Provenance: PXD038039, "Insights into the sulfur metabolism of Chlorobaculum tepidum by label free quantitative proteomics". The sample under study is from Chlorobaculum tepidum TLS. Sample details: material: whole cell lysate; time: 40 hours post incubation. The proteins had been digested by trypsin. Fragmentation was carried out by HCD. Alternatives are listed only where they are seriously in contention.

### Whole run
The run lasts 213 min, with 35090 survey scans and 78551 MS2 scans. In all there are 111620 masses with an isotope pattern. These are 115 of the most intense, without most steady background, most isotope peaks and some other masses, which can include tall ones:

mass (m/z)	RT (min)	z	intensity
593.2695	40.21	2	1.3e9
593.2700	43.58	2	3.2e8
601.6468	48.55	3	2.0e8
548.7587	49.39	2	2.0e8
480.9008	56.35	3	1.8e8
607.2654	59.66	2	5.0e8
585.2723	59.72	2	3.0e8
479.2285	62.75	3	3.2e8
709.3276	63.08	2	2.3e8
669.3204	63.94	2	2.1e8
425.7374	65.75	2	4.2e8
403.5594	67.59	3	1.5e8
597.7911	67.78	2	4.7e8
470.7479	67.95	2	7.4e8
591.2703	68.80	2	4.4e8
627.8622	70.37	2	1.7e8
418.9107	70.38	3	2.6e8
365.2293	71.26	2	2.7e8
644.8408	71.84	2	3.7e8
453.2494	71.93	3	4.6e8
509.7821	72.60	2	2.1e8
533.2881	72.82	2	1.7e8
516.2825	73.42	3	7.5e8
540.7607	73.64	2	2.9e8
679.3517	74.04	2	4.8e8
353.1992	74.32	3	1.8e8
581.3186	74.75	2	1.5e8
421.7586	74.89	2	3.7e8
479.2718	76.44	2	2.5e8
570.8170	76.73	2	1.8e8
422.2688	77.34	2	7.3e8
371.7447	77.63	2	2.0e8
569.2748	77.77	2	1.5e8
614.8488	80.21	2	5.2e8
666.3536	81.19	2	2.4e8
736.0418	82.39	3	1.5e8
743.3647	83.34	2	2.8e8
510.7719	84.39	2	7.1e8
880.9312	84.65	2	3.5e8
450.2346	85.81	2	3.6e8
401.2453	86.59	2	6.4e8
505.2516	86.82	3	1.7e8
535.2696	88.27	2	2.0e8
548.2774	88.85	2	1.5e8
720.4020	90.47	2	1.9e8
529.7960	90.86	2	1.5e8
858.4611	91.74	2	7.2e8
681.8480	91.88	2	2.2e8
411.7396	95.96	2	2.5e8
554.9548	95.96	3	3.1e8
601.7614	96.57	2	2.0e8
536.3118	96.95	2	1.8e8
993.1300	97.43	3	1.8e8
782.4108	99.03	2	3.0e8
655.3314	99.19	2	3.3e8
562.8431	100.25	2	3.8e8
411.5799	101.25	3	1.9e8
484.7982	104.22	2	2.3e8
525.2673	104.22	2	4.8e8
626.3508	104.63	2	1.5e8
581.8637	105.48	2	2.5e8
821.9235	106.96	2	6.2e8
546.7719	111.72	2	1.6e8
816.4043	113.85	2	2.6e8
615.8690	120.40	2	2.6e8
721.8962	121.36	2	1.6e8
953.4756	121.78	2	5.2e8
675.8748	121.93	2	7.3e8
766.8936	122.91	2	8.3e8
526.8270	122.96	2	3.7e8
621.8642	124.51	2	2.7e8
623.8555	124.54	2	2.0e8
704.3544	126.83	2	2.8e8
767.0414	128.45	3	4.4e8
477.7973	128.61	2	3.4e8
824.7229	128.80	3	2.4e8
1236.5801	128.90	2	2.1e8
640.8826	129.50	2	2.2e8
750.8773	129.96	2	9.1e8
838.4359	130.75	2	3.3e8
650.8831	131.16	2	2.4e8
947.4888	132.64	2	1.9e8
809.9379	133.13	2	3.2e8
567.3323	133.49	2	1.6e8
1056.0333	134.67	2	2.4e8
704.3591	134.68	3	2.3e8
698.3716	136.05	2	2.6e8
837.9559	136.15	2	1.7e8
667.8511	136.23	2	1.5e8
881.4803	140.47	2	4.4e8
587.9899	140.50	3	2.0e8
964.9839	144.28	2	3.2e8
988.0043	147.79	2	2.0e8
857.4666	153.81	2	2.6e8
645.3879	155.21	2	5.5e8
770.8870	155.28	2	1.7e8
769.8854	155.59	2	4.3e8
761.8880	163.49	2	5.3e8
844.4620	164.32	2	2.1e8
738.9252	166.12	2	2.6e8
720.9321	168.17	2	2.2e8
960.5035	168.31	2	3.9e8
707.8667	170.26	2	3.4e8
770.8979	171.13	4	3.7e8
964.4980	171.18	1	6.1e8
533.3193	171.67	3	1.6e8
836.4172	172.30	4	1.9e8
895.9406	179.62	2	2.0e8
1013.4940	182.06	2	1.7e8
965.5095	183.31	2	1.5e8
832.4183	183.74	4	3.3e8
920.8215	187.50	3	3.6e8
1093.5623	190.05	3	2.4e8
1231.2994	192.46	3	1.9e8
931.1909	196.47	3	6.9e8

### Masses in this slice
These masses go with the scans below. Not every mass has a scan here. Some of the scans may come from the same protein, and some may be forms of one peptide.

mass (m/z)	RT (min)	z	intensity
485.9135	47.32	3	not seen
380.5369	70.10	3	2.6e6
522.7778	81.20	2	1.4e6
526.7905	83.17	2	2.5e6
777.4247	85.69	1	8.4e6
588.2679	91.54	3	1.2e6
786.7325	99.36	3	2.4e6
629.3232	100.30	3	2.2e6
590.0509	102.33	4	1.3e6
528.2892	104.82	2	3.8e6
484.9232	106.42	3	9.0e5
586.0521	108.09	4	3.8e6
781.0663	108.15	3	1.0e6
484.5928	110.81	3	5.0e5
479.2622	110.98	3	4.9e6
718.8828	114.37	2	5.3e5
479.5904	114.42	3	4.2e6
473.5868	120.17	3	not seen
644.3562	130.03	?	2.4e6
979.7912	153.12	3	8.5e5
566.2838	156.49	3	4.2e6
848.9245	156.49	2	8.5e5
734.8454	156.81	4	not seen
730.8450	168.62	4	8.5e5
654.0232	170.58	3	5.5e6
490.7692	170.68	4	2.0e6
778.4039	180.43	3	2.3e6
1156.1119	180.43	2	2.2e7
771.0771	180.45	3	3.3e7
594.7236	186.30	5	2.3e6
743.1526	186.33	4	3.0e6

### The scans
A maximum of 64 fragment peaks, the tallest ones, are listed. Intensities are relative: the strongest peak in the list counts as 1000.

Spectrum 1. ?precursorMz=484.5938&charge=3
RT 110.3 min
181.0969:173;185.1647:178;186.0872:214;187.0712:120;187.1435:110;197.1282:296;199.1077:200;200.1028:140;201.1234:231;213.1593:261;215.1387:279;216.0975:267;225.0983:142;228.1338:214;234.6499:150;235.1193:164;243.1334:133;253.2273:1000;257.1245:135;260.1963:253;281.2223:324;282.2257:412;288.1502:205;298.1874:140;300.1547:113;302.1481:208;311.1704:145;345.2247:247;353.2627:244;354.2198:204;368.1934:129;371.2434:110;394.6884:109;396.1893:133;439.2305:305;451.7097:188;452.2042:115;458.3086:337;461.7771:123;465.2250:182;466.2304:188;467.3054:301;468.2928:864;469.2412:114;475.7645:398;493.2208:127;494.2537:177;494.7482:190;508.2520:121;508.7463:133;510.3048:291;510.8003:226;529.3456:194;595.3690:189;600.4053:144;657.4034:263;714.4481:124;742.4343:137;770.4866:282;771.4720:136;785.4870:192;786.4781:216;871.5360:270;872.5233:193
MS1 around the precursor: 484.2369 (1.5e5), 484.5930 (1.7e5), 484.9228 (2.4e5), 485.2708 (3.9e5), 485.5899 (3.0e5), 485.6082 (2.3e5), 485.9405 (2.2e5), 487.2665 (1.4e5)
Proposed peptide: M[Oxidation]GDIPHANGGLLLK (90%)
Explained peaks: 510.3048: y10²⁺, 260.1963: y2, 785.4870: y8, 466.2304: b5-CH4SO, 600.4053: y6, 714.4481: y7, 461.7771: y9²⁺, 187.1435: y3²⁺

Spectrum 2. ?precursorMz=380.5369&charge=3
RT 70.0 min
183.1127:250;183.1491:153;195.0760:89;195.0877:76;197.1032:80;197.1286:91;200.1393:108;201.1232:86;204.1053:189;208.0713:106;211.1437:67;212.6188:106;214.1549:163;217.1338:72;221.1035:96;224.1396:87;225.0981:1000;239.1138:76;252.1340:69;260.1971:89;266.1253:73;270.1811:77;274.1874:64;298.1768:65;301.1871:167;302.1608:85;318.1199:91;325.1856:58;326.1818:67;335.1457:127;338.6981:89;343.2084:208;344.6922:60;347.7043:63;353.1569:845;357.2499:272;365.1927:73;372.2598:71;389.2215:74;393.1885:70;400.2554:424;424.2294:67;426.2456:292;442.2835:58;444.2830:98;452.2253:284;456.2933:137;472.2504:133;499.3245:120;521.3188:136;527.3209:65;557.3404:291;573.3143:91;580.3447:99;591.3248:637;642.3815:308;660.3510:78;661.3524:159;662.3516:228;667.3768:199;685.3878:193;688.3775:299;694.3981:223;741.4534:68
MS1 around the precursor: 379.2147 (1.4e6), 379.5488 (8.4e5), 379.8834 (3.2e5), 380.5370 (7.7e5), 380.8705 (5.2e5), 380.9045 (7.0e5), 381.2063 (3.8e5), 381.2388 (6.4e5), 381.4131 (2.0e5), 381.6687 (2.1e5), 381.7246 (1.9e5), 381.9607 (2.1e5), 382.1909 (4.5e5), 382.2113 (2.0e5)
Proposed peptide: SHQVPFST[Dehydrated]VR (55%) or SHQVPFS[Dehydrated]TVR (30%)
The fragments leave the site open.
Explained peaks (best match): 225.0981: b2, 353.1569: b3, 591.3248: y5, 688.3775: y6, 426.2456: y4-H2O, 452.2253: b4, 335.1457: b3-H2O, 573.3143: y5-H2O, 197.1032: a2, 365.1927: int(HQV), 424.2294: a4, 274.1874: y2, 344.6922: y6²⁺, 325.1856: int(QVP)

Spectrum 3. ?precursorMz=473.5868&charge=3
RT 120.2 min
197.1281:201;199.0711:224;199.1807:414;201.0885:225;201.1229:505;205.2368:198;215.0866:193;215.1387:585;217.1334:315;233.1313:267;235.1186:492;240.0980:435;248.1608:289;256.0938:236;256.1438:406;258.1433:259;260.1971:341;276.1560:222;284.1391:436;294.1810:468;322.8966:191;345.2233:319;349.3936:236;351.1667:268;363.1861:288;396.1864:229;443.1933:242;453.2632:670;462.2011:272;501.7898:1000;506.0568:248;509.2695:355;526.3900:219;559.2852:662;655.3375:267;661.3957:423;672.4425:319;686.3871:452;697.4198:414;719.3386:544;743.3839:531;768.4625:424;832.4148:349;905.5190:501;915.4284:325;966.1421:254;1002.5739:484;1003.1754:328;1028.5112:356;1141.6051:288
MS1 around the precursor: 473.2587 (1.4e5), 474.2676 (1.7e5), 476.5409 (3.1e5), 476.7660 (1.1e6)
Proposed peptide: MGDIPHAN[Ammonia-loss]GGLLLK (35%)
Explained peaks: 501.7898: y10²⁺, 453.2632: y9²⁺, 905.5190: y9, 1002.5739: y10, 768.4625: y8, 697.4198: y7, 260.1971: y2

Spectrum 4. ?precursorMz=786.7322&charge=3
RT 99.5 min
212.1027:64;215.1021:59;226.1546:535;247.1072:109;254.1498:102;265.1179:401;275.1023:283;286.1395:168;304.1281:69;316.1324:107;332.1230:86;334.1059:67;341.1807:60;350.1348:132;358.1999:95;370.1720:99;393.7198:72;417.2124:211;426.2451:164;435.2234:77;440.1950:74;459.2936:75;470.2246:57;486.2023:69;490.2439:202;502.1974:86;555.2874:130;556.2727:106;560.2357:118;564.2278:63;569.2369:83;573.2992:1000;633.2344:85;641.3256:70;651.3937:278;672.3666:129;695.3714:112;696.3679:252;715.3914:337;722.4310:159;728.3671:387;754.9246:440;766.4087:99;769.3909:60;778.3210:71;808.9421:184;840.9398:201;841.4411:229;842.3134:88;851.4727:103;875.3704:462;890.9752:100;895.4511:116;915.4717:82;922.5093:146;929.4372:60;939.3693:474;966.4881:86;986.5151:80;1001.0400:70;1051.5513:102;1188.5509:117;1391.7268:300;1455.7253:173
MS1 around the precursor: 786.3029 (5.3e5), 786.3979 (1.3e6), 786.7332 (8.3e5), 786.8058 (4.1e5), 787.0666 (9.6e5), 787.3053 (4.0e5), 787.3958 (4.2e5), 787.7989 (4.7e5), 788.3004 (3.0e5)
Proposed peptide: EYGIDVPKPGSVEAEAPKPM[Oxidation]AR isolated at M+1 (90%)
Explained peaks: 265.1179: a2, 728.3671: y14²⁺, 715.3914: y6, 1391.7268: y14-CH4SO, 275.1023: b2-H2O, 651.3937: y6-CH4SO, 696.3679: y14-CH4SO²⁺, 841.4411: y16²⁺ iso1, 490.2439: y4, 840.9398: y16²⁺, 808.9421: y16-CH4SO²⁺, 1455.7253: y14, 286.1395: int(GID), 426.2451: y4-CH4SO, 722.4310: y7-CH4SO, 922.5093: y9-CH4SO, 350.1348: b3, 560.2357: b5-H2O, 316.1324: int(PM[Oxidation]A), 851.4727: y8-CH4SO, 1051.5513: y10-CH4SO, 358.1999: y6²⁺, 332.1230: b3-H2O, 915.4717: y8, 986.5151: y9, 393.7198: y7²⁺, 341.1807: int(PGSV), 470.2246: int(PGSVE)

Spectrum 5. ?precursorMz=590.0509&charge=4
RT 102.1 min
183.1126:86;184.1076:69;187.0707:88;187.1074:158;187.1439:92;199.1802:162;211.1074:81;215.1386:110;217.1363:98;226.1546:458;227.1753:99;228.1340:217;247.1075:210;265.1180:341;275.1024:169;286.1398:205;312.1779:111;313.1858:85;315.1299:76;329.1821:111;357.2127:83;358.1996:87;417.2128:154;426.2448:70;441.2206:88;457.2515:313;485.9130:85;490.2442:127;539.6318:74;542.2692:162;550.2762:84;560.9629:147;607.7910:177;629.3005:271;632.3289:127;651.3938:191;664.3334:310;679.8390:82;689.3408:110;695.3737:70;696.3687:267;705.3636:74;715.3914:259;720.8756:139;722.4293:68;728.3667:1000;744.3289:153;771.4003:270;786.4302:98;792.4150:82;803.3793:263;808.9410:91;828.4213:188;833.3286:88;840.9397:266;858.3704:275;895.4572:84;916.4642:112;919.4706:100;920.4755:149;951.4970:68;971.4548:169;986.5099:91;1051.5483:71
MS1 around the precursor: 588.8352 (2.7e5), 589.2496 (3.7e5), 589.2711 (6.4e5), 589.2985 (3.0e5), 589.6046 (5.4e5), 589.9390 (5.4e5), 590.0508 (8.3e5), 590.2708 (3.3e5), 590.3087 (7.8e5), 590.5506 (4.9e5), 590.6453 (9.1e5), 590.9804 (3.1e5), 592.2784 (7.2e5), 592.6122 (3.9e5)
Proposed peptide: EYGIDVPKPGSVEAEAPKPM[Oxidation]AR (90%)
Explained peaks: 728.3667: y14²⁺, 265.1180: a2, 696.3687: y14-CH4SO²⁺, 840.9397: y16²⁺, 715.3914: y6, 286.1398: int(GID), 651.3938: y6-CH4SO, 275.1024: b2-H2O, 560.9629: y16³⁺, 490.2442: y4, 632.3289: y18³⁺, 786.4302: y7, 808.9410: y16-CH4SO²⁺, 986.5099: y9, 358.1996: y6²⁺, 485.9130: y14³⁺, 792.4150: y15²⁺, 679.8390: y13²⁺, 1051.5483: y10-CH4SO, 426.2448: y4-CH4SO, 722.4293: y7-CH4SO
Probable second peptide in the scan: QMFEGEQINFTEHR (3+, m/z 589.27): 312.1779: y2, 441.2206: y3, 542.2692: y4, 689.3408: y5, 803.3793: y6, 916.4642: y7

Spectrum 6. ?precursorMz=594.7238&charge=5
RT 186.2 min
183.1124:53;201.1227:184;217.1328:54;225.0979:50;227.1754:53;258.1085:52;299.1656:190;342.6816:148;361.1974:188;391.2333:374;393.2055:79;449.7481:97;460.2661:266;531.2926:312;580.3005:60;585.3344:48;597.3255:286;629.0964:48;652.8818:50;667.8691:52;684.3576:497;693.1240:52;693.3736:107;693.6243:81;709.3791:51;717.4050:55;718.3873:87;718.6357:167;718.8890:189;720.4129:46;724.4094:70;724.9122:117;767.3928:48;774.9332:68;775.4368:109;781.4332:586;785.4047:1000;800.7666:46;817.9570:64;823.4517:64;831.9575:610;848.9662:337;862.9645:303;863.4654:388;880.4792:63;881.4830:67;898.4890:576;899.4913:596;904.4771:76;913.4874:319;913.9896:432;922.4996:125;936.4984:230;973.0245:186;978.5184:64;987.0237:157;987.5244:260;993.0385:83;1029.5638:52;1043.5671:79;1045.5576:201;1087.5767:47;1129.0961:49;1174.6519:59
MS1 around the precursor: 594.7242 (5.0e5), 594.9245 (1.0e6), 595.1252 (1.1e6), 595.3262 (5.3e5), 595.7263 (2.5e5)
Proposed peptide: VTGAEIPWRRPIASLNYFLTSHVWR (90%)
Explained peaks: 785.4047: y6, 899.4913: y7 iso1, 898.4890: y7, 684.3576: y5, 597.3255: y4, 460.2661: y3, 1045.5576: y8, 299.1656: y4²⁺, 361.1974: y2, 201.1227: b2, 342.6816: y5²⁺, 724.9122: b13²⁺ iso1, 449.7481: y7²⁺, 393.2055: y6²⁺, 724.4094: b13²⁺, 881.4830: b16²⁺, 880.4792: y7-H2O, 580.3005: y4-NH3, 183.1124: b2-H2O, 258.1085: int(GAE), 767.3928: y6-H2O

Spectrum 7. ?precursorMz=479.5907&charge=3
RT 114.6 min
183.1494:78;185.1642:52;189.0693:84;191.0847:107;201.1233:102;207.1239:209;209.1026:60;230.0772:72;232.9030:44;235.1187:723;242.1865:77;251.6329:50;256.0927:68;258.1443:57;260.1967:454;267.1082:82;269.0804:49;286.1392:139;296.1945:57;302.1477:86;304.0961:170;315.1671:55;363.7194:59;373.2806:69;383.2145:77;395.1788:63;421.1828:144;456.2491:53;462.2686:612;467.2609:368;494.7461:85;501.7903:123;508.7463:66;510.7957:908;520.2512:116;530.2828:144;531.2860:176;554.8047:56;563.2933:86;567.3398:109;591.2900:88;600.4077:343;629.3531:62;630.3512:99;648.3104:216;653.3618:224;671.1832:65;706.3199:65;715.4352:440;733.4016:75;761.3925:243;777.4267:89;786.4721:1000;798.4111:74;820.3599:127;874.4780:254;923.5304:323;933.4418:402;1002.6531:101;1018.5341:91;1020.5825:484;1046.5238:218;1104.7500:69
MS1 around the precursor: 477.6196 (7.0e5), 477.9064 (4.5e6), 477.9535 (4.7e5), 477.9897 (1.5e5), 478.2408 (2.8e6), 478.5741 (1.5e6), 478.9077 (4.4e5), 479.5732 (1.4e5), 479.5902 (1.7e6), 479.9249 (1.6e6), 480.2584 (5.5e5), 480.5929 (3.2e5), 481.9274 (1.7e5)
Proposed peptide: MGDIPHAN[Deamidated]GGLLLK (99%)
Explained peaks: 786.4721: y8, 510.7957: y10²⁺, 235.1187: int(PH), 462.2686: y9²⁺, 1020.5825: y10, 260.1967: y2, 715.4352: y7, 600.4077: y6, 923.5304: y9, 653.3618: y13²⁺, 207.1239: int(PH-CO), 304.0961: b3, 421.1828: int(PHAN[Deamidated]), 286.1392: int(GDI), 567.3398: y11²⁺, 189.0693: b2, 242.1865: y2-H2O, 230.0772: int(N[Deamidated]GG), 373.2806: y3, 209.1026: int(HA)

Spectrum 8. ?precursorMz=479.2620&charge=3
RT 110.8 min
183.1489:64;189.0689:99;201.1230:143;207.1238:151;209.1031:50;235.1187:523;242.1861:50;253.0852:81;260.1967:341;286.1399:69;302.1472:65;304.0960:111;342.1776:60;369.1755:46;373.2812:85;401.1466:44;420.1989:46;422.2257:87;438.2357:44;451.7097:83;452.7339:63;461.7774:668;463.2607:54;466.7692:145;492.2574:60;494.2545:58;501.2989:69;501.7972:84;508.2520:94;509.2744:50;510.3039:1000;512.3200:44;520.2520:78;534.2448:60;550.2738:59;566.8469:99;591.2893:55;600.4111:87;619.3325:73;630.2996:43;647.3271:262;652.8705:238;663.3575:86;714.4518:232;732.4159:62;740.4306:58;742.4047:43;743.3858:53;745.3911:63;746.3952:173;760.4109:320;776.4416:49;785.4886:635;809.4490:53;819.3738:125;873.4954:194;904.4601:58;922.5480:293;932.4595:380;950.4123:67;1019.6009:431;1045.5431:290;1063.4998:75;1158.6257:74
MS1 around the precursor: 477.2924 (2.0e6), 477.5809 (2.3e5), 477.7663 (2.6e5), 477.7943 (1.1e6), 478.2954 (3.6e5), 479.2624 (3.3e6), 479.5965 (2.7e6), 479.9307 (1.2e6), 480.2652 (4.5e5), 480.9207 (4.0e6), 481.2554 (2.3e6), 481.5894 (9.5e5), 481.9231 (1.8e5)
Compared with scan 7, the neutral mass is about 0.99 Da lighter. Shared peaks include scan 7's b2, b3, y2, y3 and y6. Shifted by that mass, divided by the ion's charge: that scan's y7 to 714.4518, y8 to 785.4886, y9 to 922.5480, y9²⁺ to 461.7774, y10 to 1019.6009.
Proposed peptide: MGDIPHANGGLLLK (99%)
Explained peaks: 510.3039: y10²⁺, 461.7774: y9²⁺, 785.4886: y8, 235.1187: int(PH), 1019.6009: y10, 260.1967: y2, 922.5480: y9, 652.8705: y13²⁺, 714.4518: y7, 207.1238: int(PH-CO), 304.0960: b3, 189.0689: b2, 566.8469: y11²⁺, 600.4111: y6, 373.2812: y3, 1063.4998: b11, 286.1399: int(GDI), 950.4123: b10, 534.2448: int(PHANGG), 342.1776: int(NGGL), 209.1031: int(HA), 242.1861: y2-H2O, 420.1989: int(PHAN)

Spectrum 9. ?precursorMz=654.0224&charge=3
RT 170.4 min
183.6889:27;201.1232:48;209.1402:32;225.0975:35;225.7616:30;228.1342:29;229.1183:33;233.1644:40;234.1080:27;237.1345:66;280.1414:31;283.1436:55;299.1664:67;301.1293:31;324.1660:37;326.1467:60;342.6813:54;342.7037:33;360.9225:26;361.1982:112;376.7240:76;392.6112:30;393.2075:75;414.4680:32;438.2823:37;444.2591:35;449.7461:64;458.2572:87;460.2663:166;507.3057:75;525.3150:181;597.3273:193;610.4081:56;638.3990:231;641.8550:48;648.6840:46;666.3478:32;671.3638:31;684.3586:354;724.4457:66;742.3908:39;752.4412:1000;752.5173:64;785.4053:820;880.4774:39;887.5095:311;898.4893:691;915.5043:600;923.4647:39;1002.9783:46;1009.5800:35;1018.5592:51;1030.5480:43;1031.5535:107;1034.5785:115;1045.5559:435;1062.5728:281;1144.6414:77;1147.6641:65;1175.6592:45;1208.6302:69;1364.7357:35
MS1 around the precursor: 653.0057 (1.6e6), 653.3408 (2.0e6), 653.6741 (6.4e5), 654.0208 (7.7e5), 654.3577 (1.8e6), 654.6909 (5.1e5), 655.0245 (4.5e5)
Relative to scan 6, this peptide measures about 1009.54 Da lighter. Shared peaks include scan 6's y4²⁺, y5, y5²⁺, y6, y6²⁺, y7, y7²⁺ and y8. Shifted by that mass, divided by the ion's charge: that scan's b16²⁺ to 376.7240 (b7²⁺ here).
Proposed peptide: RPIASLNYFLTSHVWR (99%)
Explained peaks: 752.4412: b7, 785.4053: y6, 898.4893: y7, 915.5043: b8, 1045.5559: y8, 684.3586: y5, 887.5095: a8, 1062.5728: b9, 638.3990: b6, 597.3273: y4, 525.3150: b5, 460.2663: y3, 1034.5785: a9, 361.1982: y2, 458.2572: b8²⁺, 376.7240: b7²⁺, 507.3057: b5-H2O, 393.2075: y6²⁺, 1208.6302: y9, 299.1664: y4²⁺, 724.4457: a7, 237.1345: b2-NH3, 1147.6641: a10, 449.7461: y7²⁺, 326.1467: int(TSH), 610.4081: a6, 342.6813: y5²⁺, 201.1232: int(SL), 1175.6592: b10, 742.3908: b13-NH3²⁺, 880.4774: y7-H2O, 324.1660: int(SHV), 438.2823: b4, 225.0975: int(SH), 666.3478: y5-H2O, 228.1342: int(LN)

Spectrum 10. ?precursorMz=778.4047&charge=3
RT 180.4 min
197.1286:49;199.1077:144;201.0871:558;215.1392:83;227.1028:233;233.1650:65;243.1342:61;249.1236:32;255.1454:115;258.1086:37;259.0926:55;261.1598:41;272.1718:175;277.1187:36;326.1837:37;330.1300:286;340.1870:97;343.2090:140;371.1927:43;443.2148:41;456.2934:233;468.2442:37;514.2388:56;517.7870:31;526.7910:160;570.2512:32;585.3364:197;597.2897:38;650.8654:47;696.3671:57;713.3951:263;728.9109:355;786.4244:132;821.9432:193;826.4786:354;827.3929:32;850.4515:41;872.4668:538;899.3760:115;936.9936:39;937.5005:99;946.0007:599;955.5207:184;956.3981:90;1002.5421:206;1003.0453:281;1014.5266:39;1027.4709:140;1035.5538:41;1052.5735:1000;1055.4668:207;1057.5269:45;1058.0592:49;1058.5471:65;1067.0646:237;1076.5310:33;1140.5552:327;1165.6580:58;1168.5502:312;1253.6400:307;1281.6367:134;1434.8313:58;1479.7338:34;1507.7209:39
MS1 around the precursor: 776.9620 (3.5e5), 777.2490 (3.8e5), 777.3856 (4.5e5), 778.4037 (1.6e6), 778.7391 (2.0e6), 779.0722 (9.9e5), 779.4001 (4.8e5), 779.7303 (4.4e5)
Proposed peptide: AEELFTADGVLLPELQELAPR plus a sodium ion in place of a proton (+21.982 Da), site not determined (90%)
Explained peaks: 1052.5735: y9, 946.0007: y17²⁺, 201.0871: b2, 872.4668: y16²⁺, 826.4786: y7, 1140.5552: a11, 1168.5502: b11, 1253.6400: a12, 330.1300: b3, 1003.0453: y18²⁺ iso1, 713.3951: y6, 1067.0646: y19²⁺, 227.1028: int(PE), 456.2934: y4, 1055.4668: b10, 1002.5421: y18²⁺, 585.3364: y5, 821.9432: y15²⁺, 955.5207: y8, 272.1718: y2, 526.7910: y9²⁺, 199.1077: int(PE-CO), 343.2090: y3, 1027.4709: a10, 1281.6367: b12, 786.4244: y14²⁺, 255.1454: y2-NH3, 899.3760: b8, 340.1870: int(LPE), 956.3981: b9, 215.1392: int(EL-CO), 233.1650: int(LF-CO), 1058.5471: y19-NH3²⁺, 243.1342: int(EL), 1434.8313: y13, 1165.6580: y10, 696.3671: y6-NH3, 259.0926: int(EE), 1058.0592: y19-H2O²⁺, 371.1927: int(ELQ), 1035.5538: y9-NH3, 261.1598: int(LF), 443.2148: b4, 1507.7209: b14, 936.9936: y17-H2O²⁺, 597.2897: int(PELQE), 468.2442: int(PELQ), 258.1086: int(QE), 326.1837: y3-NH3, 1479.7338: a14, 249.1236: int(FT), 517.7870: y9-H2O²⁺

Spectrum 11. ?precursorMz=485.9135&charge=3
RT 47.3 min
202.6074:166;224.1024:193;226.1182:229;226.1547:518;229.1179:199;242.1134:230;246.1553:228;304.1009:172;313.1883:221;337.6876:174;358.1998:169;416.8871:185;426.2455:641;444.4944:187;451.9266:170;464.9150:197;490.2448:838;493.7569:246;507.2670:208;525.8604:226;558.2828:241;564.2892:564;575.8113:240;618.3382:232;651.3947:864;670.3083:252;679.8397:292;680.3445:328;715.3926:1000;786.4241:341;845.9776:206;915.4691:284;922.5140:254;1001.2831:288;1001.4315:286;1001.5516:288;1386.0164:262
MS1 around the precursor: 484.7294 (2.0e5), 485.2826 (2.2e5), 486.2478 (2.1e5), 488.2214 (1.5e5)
Compared with scan 5, this peptide measures about 901.46 Da lighter. The peaks in common include that scan's y4, y6, y6²⁺, y7 and y13²⁺.
Proposed peptide: PGSVEAEAPKPM[Oxidation]AR (98%)
Explained peaks: 715.3926: y6, 651.3947: y6-CH4SO, 490.2448: y4, 426.2455: y4-CH4SO, 786.4241: y7, 680.3445: y13²⁺ iso1, 679.8397: y13²⁺, 915.4691: y8, 922.5140: y9-CH4SO, 670.3083: b7, 493.7569: y9²⁺, 558.2828: y10²⁺, 618.3382: y5, 242.1134: b3, 246.1553: y2, 224.1024: b3-H2O, 358.1998: y6²⁺

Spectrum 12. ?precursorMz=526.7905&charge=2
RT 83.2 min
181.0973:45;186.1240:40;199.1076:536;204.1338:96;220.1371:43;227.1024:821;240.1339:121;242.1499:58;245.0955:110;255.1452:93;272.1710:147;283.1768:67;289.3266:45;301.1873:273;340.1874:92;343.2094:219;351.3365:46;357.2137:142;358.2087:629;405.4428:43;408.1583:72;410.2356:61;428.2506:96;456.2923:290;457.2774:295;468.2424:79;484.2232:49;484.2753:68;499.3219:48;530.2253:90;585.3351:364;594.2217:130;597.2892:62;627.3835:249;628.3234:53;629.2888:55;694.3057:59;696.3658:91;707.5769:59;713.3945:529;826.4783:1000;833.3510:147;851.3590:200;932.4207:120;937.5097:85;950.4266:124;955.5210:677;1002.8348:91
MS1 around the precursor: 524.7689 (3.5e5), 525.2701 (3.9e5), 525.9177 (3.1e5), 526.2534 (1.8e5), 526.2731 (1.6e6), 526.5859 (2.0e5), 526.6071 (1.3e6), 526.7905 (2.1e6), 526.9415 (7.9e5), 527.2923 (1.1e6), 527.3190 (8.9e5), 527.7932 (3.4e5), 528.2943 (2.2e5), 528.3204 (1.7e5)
Relative to scan 10, this peptide measures about 1280.63 Da lighter. Shared peaks include that scan's y2, y3, y4, y5, y6, y7 and y8. Shifted by that mass: that scan's b14 to 227.1024 (b2 here).
Proposed peptide: PELQELAPR (99%)
Explained peaks: 826.4783: y7, 227.1024: b2, 955.5210: y8, 199.1076: a2, 713.3945: y6, 585.3351: y5, 456.2923: y4, 343.2094: y3, 272.1710: y2, 255.1452: y2-NH3, 340.1874: b3, 696.3658: y6-NH3, 937.5097: y8-H2O, 468.2424: b4, 484.2753: int(LQEL), 597.2892: b5, 242.1499: int(LQ), 220.1371: y4-NH3²⁺

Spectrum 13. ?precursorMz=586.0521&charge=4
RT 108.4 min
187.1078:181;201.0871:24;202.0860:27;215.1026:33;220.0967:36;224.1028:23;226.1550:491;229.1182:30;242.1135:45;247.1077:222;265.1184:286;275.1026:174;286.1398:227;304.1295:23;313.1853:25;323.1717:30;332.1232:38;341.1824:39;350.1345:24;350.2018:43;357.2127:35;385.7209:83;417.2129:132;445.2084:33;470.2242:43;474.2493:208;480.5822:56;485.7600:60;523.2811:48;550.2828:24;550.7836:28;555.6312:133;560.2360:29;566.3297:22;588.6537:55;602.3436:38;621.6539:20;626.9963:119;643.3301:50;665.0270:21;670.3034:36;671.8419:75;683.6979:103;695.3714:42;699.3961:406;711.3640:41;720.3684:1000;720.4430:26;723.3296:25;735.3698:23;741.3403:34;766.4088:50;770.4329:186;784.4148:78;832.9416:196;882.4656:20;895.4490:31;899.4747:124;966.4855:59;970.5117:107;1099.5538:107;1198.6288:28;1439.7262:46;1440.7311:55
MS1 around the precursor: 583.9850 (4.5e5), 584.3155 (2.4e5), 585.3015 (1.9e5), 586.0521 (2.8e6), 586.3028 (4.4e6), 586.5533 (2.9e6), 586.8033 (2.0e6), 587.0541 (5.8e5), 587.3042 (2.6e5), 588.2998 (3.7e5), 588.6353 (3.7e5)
Against scan 5, the neutral mass is about 16.00 Da lighter. Shifted by that mass, divided by the ion's charge: that scan's y4 to 474.2493, y6 to 699.3961, y6²⁺ to 350.2018, y7 to 770.4329, y9 to 970.5117.
Proposed peptide: EYGIDVPKPGSVEAEAPKPMAR (99%)
Explained peaks: 720.3684: y14²⁺, 226.1550: int(PK), 699.3961: y6, 265.1184: a2, 286.1398: int(GID), 474.2493: y4, 832.9416: y16²⁺, 770.4329: y7, 187.1078: int(SV), 275.1026: b2-H2O, 555.6312: y16³⁺, 899.4747: y8, 626.9963: y18³⁺, 1099.5538: y10, 970.5117: y9, 683.6979: y20³⁺, 385.7209: y7²⁺, 784.4148: y15²⁺, 671.8419: y13²⁺, 485.7600: y9²⁺, 480.5822: y14³⁺, 1440.7311: y14 iso1, 588.6537: y17³⁺, 643.3301: y12²⁺, 523.2811: y15³⁺, 1439.7262: y14, 242.1135: int(PGS), 350.2018: y6²⁺, 470.2242: int(PGSVE), 711.3640: y14-H2O²⁺, 341.1824: int(PGSV), 602.3436: y5, 332.1232: b3-H2O, 215.1026: int(DV), 445.2084: b4-H2O, 229.1182: int(ID), 560.2360: b5-H2O, 1198.6288: y11, 550.7836: y10²⁺ iso1, 201.0871: int(EA), 350.1345: b3, 550.2828: y10²⁺, 224.1028: int(PGS-H2O), 566.3297: int(PKPGSV)

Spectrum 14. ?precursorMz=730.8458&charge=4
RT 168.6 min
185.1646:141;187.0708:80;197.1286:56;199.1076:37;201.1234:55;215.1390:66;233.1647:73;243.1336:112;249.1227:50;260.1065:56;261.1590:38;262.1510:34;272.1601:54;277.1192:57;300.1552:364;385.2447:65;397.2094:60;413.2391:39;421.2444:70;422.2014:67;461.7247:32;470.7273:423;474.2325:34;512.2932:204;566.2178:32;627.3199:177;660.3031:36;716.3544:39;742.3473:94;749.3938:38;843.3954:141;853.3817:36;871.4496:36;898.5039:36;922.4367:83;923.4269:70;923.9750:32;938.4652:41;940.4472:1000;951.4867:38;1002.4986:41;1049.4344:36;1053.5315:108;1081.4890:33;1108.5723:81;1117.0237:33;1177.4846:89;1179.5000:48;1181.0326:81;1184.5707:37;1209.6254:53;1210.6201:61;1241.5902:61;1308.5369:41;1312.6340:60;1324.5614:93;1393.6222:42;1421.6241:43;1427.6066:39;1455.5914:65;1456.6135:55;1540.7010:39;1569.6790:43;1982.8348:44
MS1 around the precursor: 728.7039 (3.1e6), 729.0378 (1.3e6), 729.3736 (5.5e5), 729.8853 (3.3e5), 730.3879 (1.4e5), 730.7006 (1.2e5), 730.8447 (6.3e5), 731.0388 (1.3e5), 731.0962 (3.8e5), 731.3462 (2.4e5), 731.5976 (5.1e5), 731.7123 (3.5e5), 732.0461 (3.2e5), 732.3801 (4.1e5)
Proposed peptide: LGELFEETDRTWMAGMLPTDDHLSR (99%)
Explained peaks: 940.4472: y8, 470.7273: y8²⁺, 300.1552: b3, 512.2932: y4, 627.3199: y5, 843.3954: y7, 243.1336: int(EL), 1053.5315: y9, 742.3473: y6, 922.4367: y8-H2O, 1181.0326: y20²⁺, 187.0708: int(GE), 233.1647: int(LF-CO), 923.4269: y8-NH3, 422.2014: y7²⁺, 215.1390: int(EL-CO), 385.2447: a4, 1241.5902: y11, 1312.6340: y12, 277.1192: int(FE), 260.1065: int(MAG), 201.1234: int(LS), 272.1601: a3, 249.1227: int(FE-CO), 413.2391: b4, 261.1590: int(LF), 1184.5707: y10, 199.1076: int(PT), 262.1510: y2, 474.2325: int(TDRT), 566.2178: int(PTDDH), 461.7247: y8-H2O²⁺

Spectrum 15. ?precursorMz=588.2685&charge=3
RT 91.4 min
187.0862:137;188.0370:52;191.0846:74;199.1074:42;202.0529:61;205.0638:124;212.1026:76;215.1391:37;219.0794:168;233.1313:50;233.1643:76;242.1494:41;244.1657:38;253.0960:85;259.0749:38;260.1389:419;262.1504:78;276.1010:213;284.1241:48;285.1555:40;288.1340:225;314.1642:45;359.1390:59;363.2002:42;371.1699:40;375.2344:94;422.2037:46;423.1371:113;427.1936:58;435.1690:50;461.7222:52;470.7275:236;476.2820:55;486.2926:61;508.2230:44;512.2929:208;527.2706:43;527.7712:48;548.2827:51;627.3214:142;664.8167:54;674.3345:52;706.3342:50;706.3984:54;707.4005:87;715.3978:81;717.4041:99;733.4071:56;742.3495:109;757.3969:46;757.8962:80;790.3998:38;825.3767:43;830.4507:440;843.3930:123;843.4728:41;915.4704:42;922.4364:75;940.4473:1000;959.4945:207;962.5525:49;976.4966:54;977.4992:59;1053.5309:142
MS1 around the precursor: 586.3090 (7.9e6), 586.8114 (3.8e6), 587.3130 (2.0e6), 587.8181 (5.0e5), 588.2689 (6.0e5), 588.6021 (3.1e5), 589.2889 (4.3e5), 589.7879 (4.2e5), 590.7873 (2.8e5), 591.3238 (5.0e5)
Compared with scan 14, this peptide measures about 1157.57 Da lighter. The peaks in common include scan 14's y4, y5, y6, y7, y7²⁺, y8, y8²⁺ and y9.
Proposed peptide: TWM[Oxidation]AGM[Oxidation]LPTDDHLSR (99%)
Explained peaks: 940.4473: y8, 260.1389: a2, 470.7275: y8²⁺, 288.1340: b2, 276.1010: int(M[Oxidation]AG), 512.2929: y4, 219.0794: int(M[Oxidation]A), 627.3214: y5, 1053.5309: y9, 205.0638: int(GM[Oxidation]), 843.3930: y7, 423.1371: int(M[Oxidation]AGM[Oxidation]), 742.3495: y6, 375.2344: y3, 262.1504: y2, 922.4364: y8-H2O, 191.0846: int(M[Oxidation]A-CO), 664.8167: y12²⁺, 461.7222: y8-H2O²⁺, 435.1690: b3, 527.7712: y9²⁺ iso1, 422.2037: y7²⁺, 314.1642: y5²⁺, 527.2706: y9²⁺, 825.3767: y7-H2O, 199.1074: int(PT), 371.1699: b3-CH4SO

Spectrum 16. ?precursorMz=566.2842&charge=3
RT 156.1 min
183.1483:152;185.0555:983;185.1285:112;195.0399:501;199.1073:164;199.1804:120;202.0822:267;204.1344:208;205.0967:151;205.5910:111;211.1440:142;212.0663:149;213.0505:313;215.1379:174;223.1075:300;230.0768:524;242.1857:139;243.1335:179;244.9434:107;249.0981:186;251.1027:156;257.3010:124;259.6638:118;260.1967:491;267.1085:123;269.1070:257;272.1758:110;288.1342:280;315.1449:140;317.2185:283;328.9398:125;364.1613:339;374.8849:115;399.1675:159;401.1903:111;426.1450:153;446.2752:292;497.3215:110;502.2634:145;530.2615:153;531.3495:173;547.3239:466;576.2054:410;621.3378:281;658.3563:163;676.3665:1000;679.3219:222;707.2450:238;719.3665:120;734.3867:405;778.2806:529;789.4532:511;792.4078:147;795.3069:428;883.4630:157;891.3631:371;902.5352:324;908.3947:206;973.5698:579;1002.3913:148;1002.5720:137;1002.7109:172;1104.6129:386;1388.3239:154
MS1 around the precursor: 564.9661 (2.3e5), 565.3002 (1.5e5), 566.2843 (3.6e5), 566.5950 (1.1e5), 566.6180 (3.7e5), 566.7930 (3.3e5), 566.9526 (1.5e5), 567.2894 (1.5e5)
Proposed peptide: DNPEHMALLETWLK (99%)
Explained peaks: 676.3665: y5, 973.5698: y8, 778.2806: b7-NH3, 230.0768: b2, 789.4532: y6, 260.1967: y2, 547.3239: y4, 795.3069: b7, 576.2054: b5-NH3, 734.3867: y12²⁺, 1104.6129: y9, 891.3631: b8-NH3, 364.1613: int(PEH), 902.5352: y7, 213.0505: b2-NH3, 446.2752: y3, 621.3378: y10²⁺, 288.1342: int(TW), 202.0822: a2, 269.1070: int(HM), 707.2450: b6-NH3, 679.3219: int(PEHMAL), 908.3947: b8, 249.0981: int(EH-H2O), 243.1335: int(LE), 215.1379: int(LE-CO), 658.3563: y5-H2O, 530.2615: int(LETW), 212.0663: b2-H2O, 242.1857: y2-H2O, 267.1085: int(EH), 185.1285: int(AL)

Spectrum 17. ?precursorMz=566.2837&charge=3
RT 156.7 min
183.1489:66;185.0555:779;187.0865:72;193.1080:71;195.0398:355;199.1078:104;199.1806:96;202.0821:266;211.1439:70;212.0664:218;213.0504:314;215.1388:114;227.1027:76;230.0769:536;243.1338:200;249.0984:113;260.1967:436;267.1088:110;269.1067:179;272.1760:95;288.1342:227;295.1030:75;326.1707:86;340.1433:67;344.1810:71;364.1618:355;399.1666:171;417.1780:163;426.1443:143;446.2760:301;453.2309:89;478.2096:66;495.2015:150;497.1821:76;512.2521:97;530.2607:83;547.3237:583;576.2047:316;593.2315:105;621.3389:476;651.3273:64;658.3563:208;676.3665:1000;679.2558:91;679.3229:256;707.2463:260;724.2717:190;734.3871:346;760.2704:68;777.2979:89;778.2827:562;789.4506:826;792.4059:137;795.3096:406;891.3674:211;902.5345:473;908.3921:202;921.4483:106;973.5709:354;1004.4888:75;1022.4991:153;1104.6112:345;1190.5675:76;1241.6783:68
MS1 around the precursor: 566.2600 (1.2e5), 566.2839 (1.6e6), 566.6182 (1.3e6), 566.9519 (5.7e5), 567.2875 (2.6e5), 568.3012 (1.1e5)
Same precursor as scan 16. The peaks in common include scan 16's y4, y5, y6, y7, y8, y9, y10²⁺ and y12²⁺.
Proposed peptide: DNPEHMALLETWLK (99%)
Explained peaks: 676.3665: y5, 789.4506: y6, 547.3237: y4, 778.2827: b7-NH3, 230.0769: b2, 621.3389: y10²⁺, 902.5345: y7, 260.1967: y2, 795.3096: b7, 364.1618: int(PEH), 973.5709: y8, 734.3871: y12²⁺, 1104.6112: y9, 576.2047: b5-NH3, 213.0504: b2-NH3, 446.2760: y3, 202.0821: a2, 707.2463: b6-NH3, 679.3229: int(PEHMAL), 288.1342: int(TW), 212.0664: b2-H2O, 891.3674: b8-NH3, 658.3563: y5-H2O, 908.3921: b8, 243.1338: int(LE), 724.2717: b6, 269.1067: int(HM), 399.1666: int(ETW-H2O), 417.1780: int(ETW), 495.2015: int(PEHM), 215.1388: int(LE-CO), 249.0984: int(EH-H2O), 267.1088: int(EH), 593.2315: b5, 199.1078: int(PE-CO), 453.2309: int(HMAL), 777.2979: b7-H2O, 326.1707: int(LET-H2O), 530.2607: int(LETW), 227.1027: int(PE), 344.1810: int(LET), 1241.6783: y10, 340.1433: int(HMA)

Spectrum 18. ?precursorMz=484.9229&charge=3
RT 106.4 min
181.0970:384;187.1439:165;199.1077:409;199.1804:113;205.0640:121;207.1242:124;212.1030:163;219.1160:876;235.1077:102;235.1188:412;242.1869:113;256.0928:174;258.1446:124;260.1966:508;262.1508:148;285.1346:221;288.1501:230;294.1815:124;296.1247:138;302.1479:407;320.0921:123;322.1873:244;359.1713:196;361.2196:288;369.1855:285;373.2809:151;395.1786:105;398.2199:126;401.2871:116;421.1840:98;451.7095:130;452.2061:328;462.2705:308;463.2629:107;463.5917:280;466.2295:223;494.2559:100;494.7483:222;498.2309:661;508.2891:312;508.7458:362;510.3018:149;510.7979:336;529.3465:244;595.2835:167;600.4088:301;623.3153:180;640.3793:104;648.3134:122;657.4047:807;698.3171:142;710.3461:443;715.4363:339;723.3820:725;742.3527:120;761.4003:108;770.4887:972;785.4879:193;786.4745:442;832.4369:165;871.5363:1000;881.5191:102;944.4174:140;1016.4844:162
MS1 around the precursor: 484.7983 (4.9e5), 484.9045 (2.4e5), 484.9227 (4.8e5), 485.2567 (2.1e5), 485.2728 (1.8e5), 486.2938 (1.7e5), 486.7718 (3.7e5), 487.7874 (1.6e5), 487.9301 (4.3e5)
Compared with scan 1, the neutral mass is about 0.99 Da heavier. The peaks in common include that scan's y2, y3²⁺ and y6. Moved by the same mass, divided by the ion's charge: that scan's y7 to 715.4363, y8 to 786.4745, y9²⁺ to 462.2705, y10²⁺ to 510.7979.
Proposed peptide: M[Oxidation]GDIPHAN[Deamidated]GGLLLK (99%)
Explained peaks: 260.1966: y2, 786.4745: y8, 715.4363: y7, 510.7979: y10²⁺, 462.2705: y9²⁺, 600.4088: y6, 463.5917: p-CH4SO³⁺, 466.2295: b5-CH4SO, 256.0928: b3-CH4SO, 187.1439: y3²⁺, 1016.4844: b11-CH4SO, 373.2809: y3, 320.0921: b3, 205.0640: b2, 242.1869: y2-H2O

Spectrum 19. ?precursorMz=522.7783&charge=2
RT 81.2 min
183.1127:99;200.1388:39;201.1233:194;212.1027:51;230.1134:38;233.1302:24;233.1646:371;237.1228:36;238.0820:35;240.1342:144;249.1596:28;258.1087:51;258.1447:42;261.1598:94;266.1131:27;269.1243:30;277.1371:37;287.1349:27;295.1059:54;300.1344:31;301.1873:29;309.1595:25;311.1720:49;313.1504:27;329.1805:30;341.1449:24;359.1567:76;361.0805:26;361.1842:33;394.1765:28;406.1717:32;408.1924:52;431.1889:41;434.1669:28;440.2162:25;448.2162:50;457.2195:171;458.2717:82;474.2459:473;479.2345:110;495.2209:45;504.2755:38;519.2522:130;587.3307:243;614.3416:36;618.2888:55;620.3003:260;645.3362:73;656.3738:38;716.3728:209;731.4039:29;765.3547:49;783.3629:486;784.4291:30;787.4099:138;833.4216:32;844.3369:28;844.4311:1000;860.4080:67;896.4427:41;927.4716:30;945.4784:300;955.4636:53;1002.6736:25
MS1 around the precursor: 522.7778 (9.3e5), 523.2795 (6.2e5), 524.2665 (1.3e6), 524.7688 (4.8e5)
Proposed peptide: VTGAEIPW[Oxidation]R (70%)
Explained peaks: 844.4311: y7, 474.2459: y3, 945.4784: y8, 587.3307: y4, 716.3728: y5, 201.1233: b2, 457.2195: y3-NH3, 240.1342: b3-H2O, 787.4099: y6, 183.1127: b2-H2O, 359.1567: int(TGAE), 212.1027: int(TGA-H2O), 258.1087: int(GAE), 311.1720: b4-H2O, 258.1447: b3, 230.1134: int(TGA), 300.1344: int(PW[Oxidation]), 329.1805: b4, 927.4716: y8-H2O, 301.1873: a4, 440.2162: b5-H2O

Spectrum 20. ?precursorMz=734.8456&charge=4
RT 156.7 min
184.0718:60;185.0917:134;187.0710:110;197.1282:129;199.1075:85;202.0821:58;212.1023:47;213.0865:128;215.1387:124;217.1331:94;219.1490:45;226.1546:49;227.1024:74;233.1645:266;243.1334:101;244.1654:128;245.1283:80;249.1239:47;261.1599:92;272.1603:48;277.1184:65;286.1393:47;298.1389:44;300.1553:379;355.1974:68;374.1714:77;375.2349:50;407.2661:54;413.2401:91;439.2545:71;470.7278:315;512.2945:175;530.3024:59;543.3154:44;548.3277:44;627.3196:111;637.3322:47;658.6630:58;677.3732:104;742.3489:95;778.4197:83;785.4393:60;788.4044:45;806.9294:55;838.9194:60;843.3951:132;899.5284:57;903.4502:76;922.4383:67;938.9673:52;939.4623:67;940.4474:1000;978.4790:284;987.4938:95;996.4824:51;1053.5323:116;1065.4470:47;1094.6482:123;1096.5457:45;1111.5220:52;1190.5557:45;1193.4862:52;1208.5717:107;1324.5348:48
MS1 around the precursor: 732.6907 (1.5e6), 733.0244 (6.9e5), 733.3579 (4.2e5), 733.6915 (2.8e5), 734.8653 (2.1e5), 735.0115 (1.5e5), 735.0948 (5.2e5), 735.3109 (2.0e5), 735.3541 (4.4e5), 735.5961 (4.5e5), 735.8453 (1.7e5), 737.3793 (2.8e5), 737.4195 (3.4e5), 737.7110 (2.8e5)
Against scan 14, this peptide measures about 16.00 Da heavier. Shared peaks include that scan's b4, y4, y5, y6, y7, y8, y8²⁺ and y9.
Proposed peptide: LGELFEETDRTWM[Oxidation]AGMLPTDDHLSR (55%) or LGELFEETDRTWMAGM[Oxidation]LPTDDHLSR (35%)
The fragments leave the site open.
Explained peaks (best match): 940.4474: y8, 300.1553: b3, 470.7278: y8²⁺, 233.1645: int(LF-CO), 512.2945: y4, 843.3951: y7, 215.1387: int(EL-CO), 1053.5323: y9, 627.3196: y5, 187.0710: int(GE), 243.1334: int(EL), 742.3489: y6, 261.1599: int(LF), 413.2401: b4, 199.1075: int(PT), 922.4383: y8-H2O, 277.1184: int(FE), 375.2349: y3, 272.1603: a3, 249.1239: int(FE-CO)

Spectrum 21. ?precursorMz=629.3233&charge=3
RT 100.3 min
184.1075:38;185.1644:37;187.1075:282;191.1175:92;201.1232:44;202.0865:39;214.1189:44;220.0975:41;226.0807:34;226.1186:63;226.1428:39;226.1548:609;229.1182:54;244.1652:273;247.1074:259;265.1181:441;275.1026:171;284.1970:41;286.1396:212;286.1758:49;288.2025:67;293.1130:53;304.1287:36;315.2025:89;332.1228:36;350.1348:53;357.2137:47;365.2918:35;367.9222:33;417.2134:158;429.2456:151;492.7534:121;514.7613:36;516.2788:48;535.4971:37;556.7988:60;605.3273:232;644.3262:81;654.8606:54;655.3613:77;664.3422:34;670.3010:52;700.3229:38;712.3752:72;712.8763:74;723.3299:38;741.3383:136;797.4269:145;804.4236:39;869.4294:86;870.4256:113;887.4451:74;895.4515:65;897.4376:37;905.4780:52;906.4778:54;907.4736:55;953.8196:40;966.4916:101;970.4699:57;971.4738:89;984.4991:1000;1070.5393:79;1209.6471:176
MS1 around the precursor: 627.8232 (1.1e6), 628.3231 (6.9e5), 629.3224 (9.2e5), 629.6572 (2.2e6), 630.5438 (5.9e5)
Relative to scan 13, the neutral mass is about 455.23 Da lighter. Recurring here: scan 13's b3. Shifted by that mass, divided by the ion's charge: that scan's y6 to 244.1652 (y2 here), y7 to 315.2025 (y3 here), y10 to 644.3262 (y6 here), y14 to 984.4991 (y10 here), y14²⁺ to 492.7534 (y10²⁺ here).
Proposed peptide: EYGIDVPKPGSVEAEAPK (99%)
Explained peaks: 984.4991: y10, 226.1548: y2-H2O, 265.1181: a2, 187.1075: int(SV), 244.1652: y2, 605.3273: y12²⁺, 286.1396: int(GID), 1209.6471: y12, 275.1026: b2-H2O, 797.4269: y16²⁺, 492.7534: y10²⁺, 870.4256: b17²⁺, 966.4916: y10-H2O, 315.2025: y3, 869.4294: y9-H2O, 644.3262: y6, 655.3613: y13²⁺ iso1, 712.8763: y14²⁺ iso1, 887.4451: y9, 712.3752: y14²⁺, 556.7988: y11²⁺, 654.8606: y13²⁺, 229.1182: int(ID), 293.1130: b2, 350.1348: b3, 201.1232: int(ID-CO), 332.1228: b3-H2O

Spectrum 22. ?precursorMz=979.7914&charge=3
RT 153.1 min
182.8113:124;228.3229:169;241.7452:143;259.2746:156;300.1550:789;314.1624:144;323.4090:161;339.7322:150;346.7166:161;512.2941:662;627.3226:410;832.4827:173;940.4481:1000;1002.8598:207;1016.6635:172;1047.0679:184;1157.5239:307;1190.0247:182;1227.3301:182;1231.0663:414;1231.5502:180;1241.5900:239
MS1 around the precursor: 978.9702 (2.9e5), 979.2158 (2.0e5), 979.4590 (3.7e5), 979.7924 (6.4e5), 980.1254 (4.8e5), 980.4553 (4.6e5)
Proposed peptide: LGELFEETDRTWM[Oxidation]AGMLPTDDHLSR isolated at M+1 (45%) or LGELFEETDRTW[Oxidation]MAGMLPTDDHLSR isolated at M+1 (10%)
The fragments leave the site open.
Explained peaks (best match): 940.4481: y8, 300.1550: b3, 512.2941: y4, 627.3226: y5, 1241.5900: y11, 314.1624: y5²⁺

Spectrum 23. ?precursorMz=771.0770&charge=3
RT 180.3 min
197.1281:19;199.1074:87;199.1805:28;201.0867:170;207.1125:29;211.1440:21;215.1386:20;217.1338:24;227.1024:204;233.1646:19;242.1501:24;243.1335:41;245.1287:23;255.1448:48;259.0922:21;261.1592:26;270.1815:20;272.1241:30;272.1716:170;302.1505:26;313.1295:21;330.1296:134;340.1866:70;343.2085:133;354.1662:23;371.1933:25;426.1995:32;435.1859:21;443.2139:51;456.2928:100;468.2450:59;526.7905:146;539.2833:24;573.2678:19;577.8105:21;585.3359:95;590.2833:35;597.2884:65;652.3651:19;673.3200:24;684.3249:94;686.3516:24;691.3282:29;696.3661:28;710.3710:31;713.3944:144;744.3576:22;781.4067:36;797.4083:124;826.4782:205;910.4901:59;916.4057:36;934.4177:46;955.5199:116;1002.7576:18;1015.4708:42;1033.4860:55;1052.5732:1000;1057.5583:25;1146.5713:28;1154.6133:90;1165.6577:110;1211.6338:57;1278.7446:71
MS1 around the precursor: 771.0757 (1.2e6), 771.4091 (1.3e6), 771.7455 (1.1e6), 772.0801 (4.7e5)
Against scan 10, this peptide measures about 21.98 Da lighter. Shared peaks include that scan's y4, y5, y6, y7, y8, y9, y9²⁺ and y10. Moved by the same mass: that scan's b9 to 934.4177, b10 to 1033.4860, b11 to 1146.5713.
Proposed peptide: AEELFTADGVLLPELQELAPR (99%)
Explained peaks: 1052.5732: y9, 826.4782: y7, 227.1024: int(PE), 272.1716: y2, 201.0867: b2, 526.7905: y9²⁺, 713.3944: y6, 330.1296: b3, 343.2085: y3, 955.5199: y8, 1165.6577: y10, 456.2928: y4, 585.3359: y5, 199.1074: int(PE-CO), 1278.7446: y11, 340.1866: int(LPE), 597.2884: int(PELQE), 468.2450: int(PELQ), 1033.4860: b10, 443.2139: b4, 255.1448: y2-NH3, 934.4177: b9, 1015.4708: b10-H2O, 243.1335: int(EL), 916.4057: b9-H2O, 590.2833: b5, 710.3710: int(PELQEL), 272.1241: int(DGV), 691.3282: b6, 696.3661: y6-NH3, 1146.5713: b11, 261.1592: int(LF), 371.1933: int(ELQ), 242.1501: int(LQ), 673.3200: b6-H2O, 744.3576: b7-H2O, 435.1859: int(FTAD), 259.0922: int(EE), 211.1440: int(LP), 215.1386: int(EL-CO), 270.1815: int(GVL), 233.1646: int(LF-CO)

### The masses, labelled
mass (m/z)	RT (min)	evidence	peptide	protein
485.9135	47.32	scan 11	PGSVEAEAPKPM[Oxidation]AR	CT1524
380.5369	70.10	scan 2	SHQVPFST[Dehydrated]VR (site uncertain)	CT1524
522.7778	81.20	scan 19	VTGAEIPW[Oxidation]R (uncertain)	CT1524, if the peptide is right
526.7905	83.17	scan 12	PELQELAPR	CT1524
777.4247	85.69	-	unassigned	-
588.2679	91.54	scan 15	TWM[Oxidation]AGM[Oxidation]LPTDDHLSR	CT1524
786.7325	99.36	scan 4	EYGIDVPKPGSVEAEAPKPM[Oxidation]AR isolated at M+1	CT1524
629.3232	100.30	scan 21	EYGIDVPKPGSVEAEAPK	CT1524
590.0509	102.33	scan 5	EYGIDVPKPGSVEAEAPKPM[Oxidation]AR	CT1524
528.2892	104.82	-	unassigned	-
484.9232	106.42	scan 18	M[Oxidation]GDIPHAN[Deamidated]GGLLLK	CT1524
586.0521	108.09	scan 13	EYGIDVPKPGSVEAEAPKPMAR	CT1524
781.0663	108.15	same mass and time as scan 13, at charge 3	EYGIDVPKPGSVEAEAPKPMAR	CT1524
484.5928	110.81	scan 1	M[Oxidation]GDIPHANGGLLLK	CT1524
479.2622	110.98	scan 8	MGDIPHANGGLLLK	CT1524
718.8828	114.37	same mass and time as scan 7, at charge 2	MGDIPHAN[Deamidated]GGLLLK	CT1524
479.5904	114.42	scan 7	MGDIPHAN[Deamidated]GGLLLK	CT1524
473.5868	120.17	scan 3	MGDIPHAN[Ammonia-loss]GGLLLK (only a guess)	CT1524, if the peptide is right
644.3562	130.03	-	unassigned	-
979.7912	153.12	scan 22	LGELFEETDRTWM[Oxidation]AGMLPTDDHLSR isolated at M+1 (only a guess)	CT1524, if the peptide is right
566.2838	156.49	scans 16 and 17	DNPEHMALLETWLK	CT1524
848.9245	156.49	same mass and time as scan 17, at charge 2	DNPEHMALLETWLK	CT1524
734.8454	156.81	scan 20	LGELFEETDRTWM[Oxidation]AGMLPTDDHLSR (site uncertain)	CT1524
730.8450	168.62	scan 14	LGELFEETDRTWMAGMLPTDDHLSR	CT1524
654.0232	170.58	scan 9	RPIASLNYFLTSHVWR	CT1524
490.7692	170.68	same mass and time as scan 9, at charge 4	RPIASLNYFLTSHVWR	CT1524
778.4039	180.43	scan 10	AEELFTADGVLLPELQELAPR + a sodium ion in place of a proton (+21.982 Da) (site open)	CT1524
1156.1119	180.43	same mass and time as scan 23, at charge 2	AEELFTADGVLLPELQELAPR	CT1524
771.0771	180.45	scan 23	AEELFTADGVLLPELQELAPR	CT1524
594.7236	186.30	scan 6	VTGAEIPWRRPIASLNYFLTSHVWR	CT1524
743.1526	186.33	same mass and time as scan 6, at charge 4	VTGAEIPWRRPIASLNYFLTSHVWR	CT1524

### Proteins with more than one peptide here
- Scans 1, 2, 4, 5, 6, 7, 8, 9, 10, 11, 12, 13, 14, 15, 16, 17, 18, 20, 21 and 23: 12 peptides of Probable phosphoketolase (CT1524, Q8KCA0). These scans cover residues 307-330, 334-354, 359-372, 381-402, 430-454 and 506-530 of its 791 residues. Scans 3, 19 and 22 may belong here too.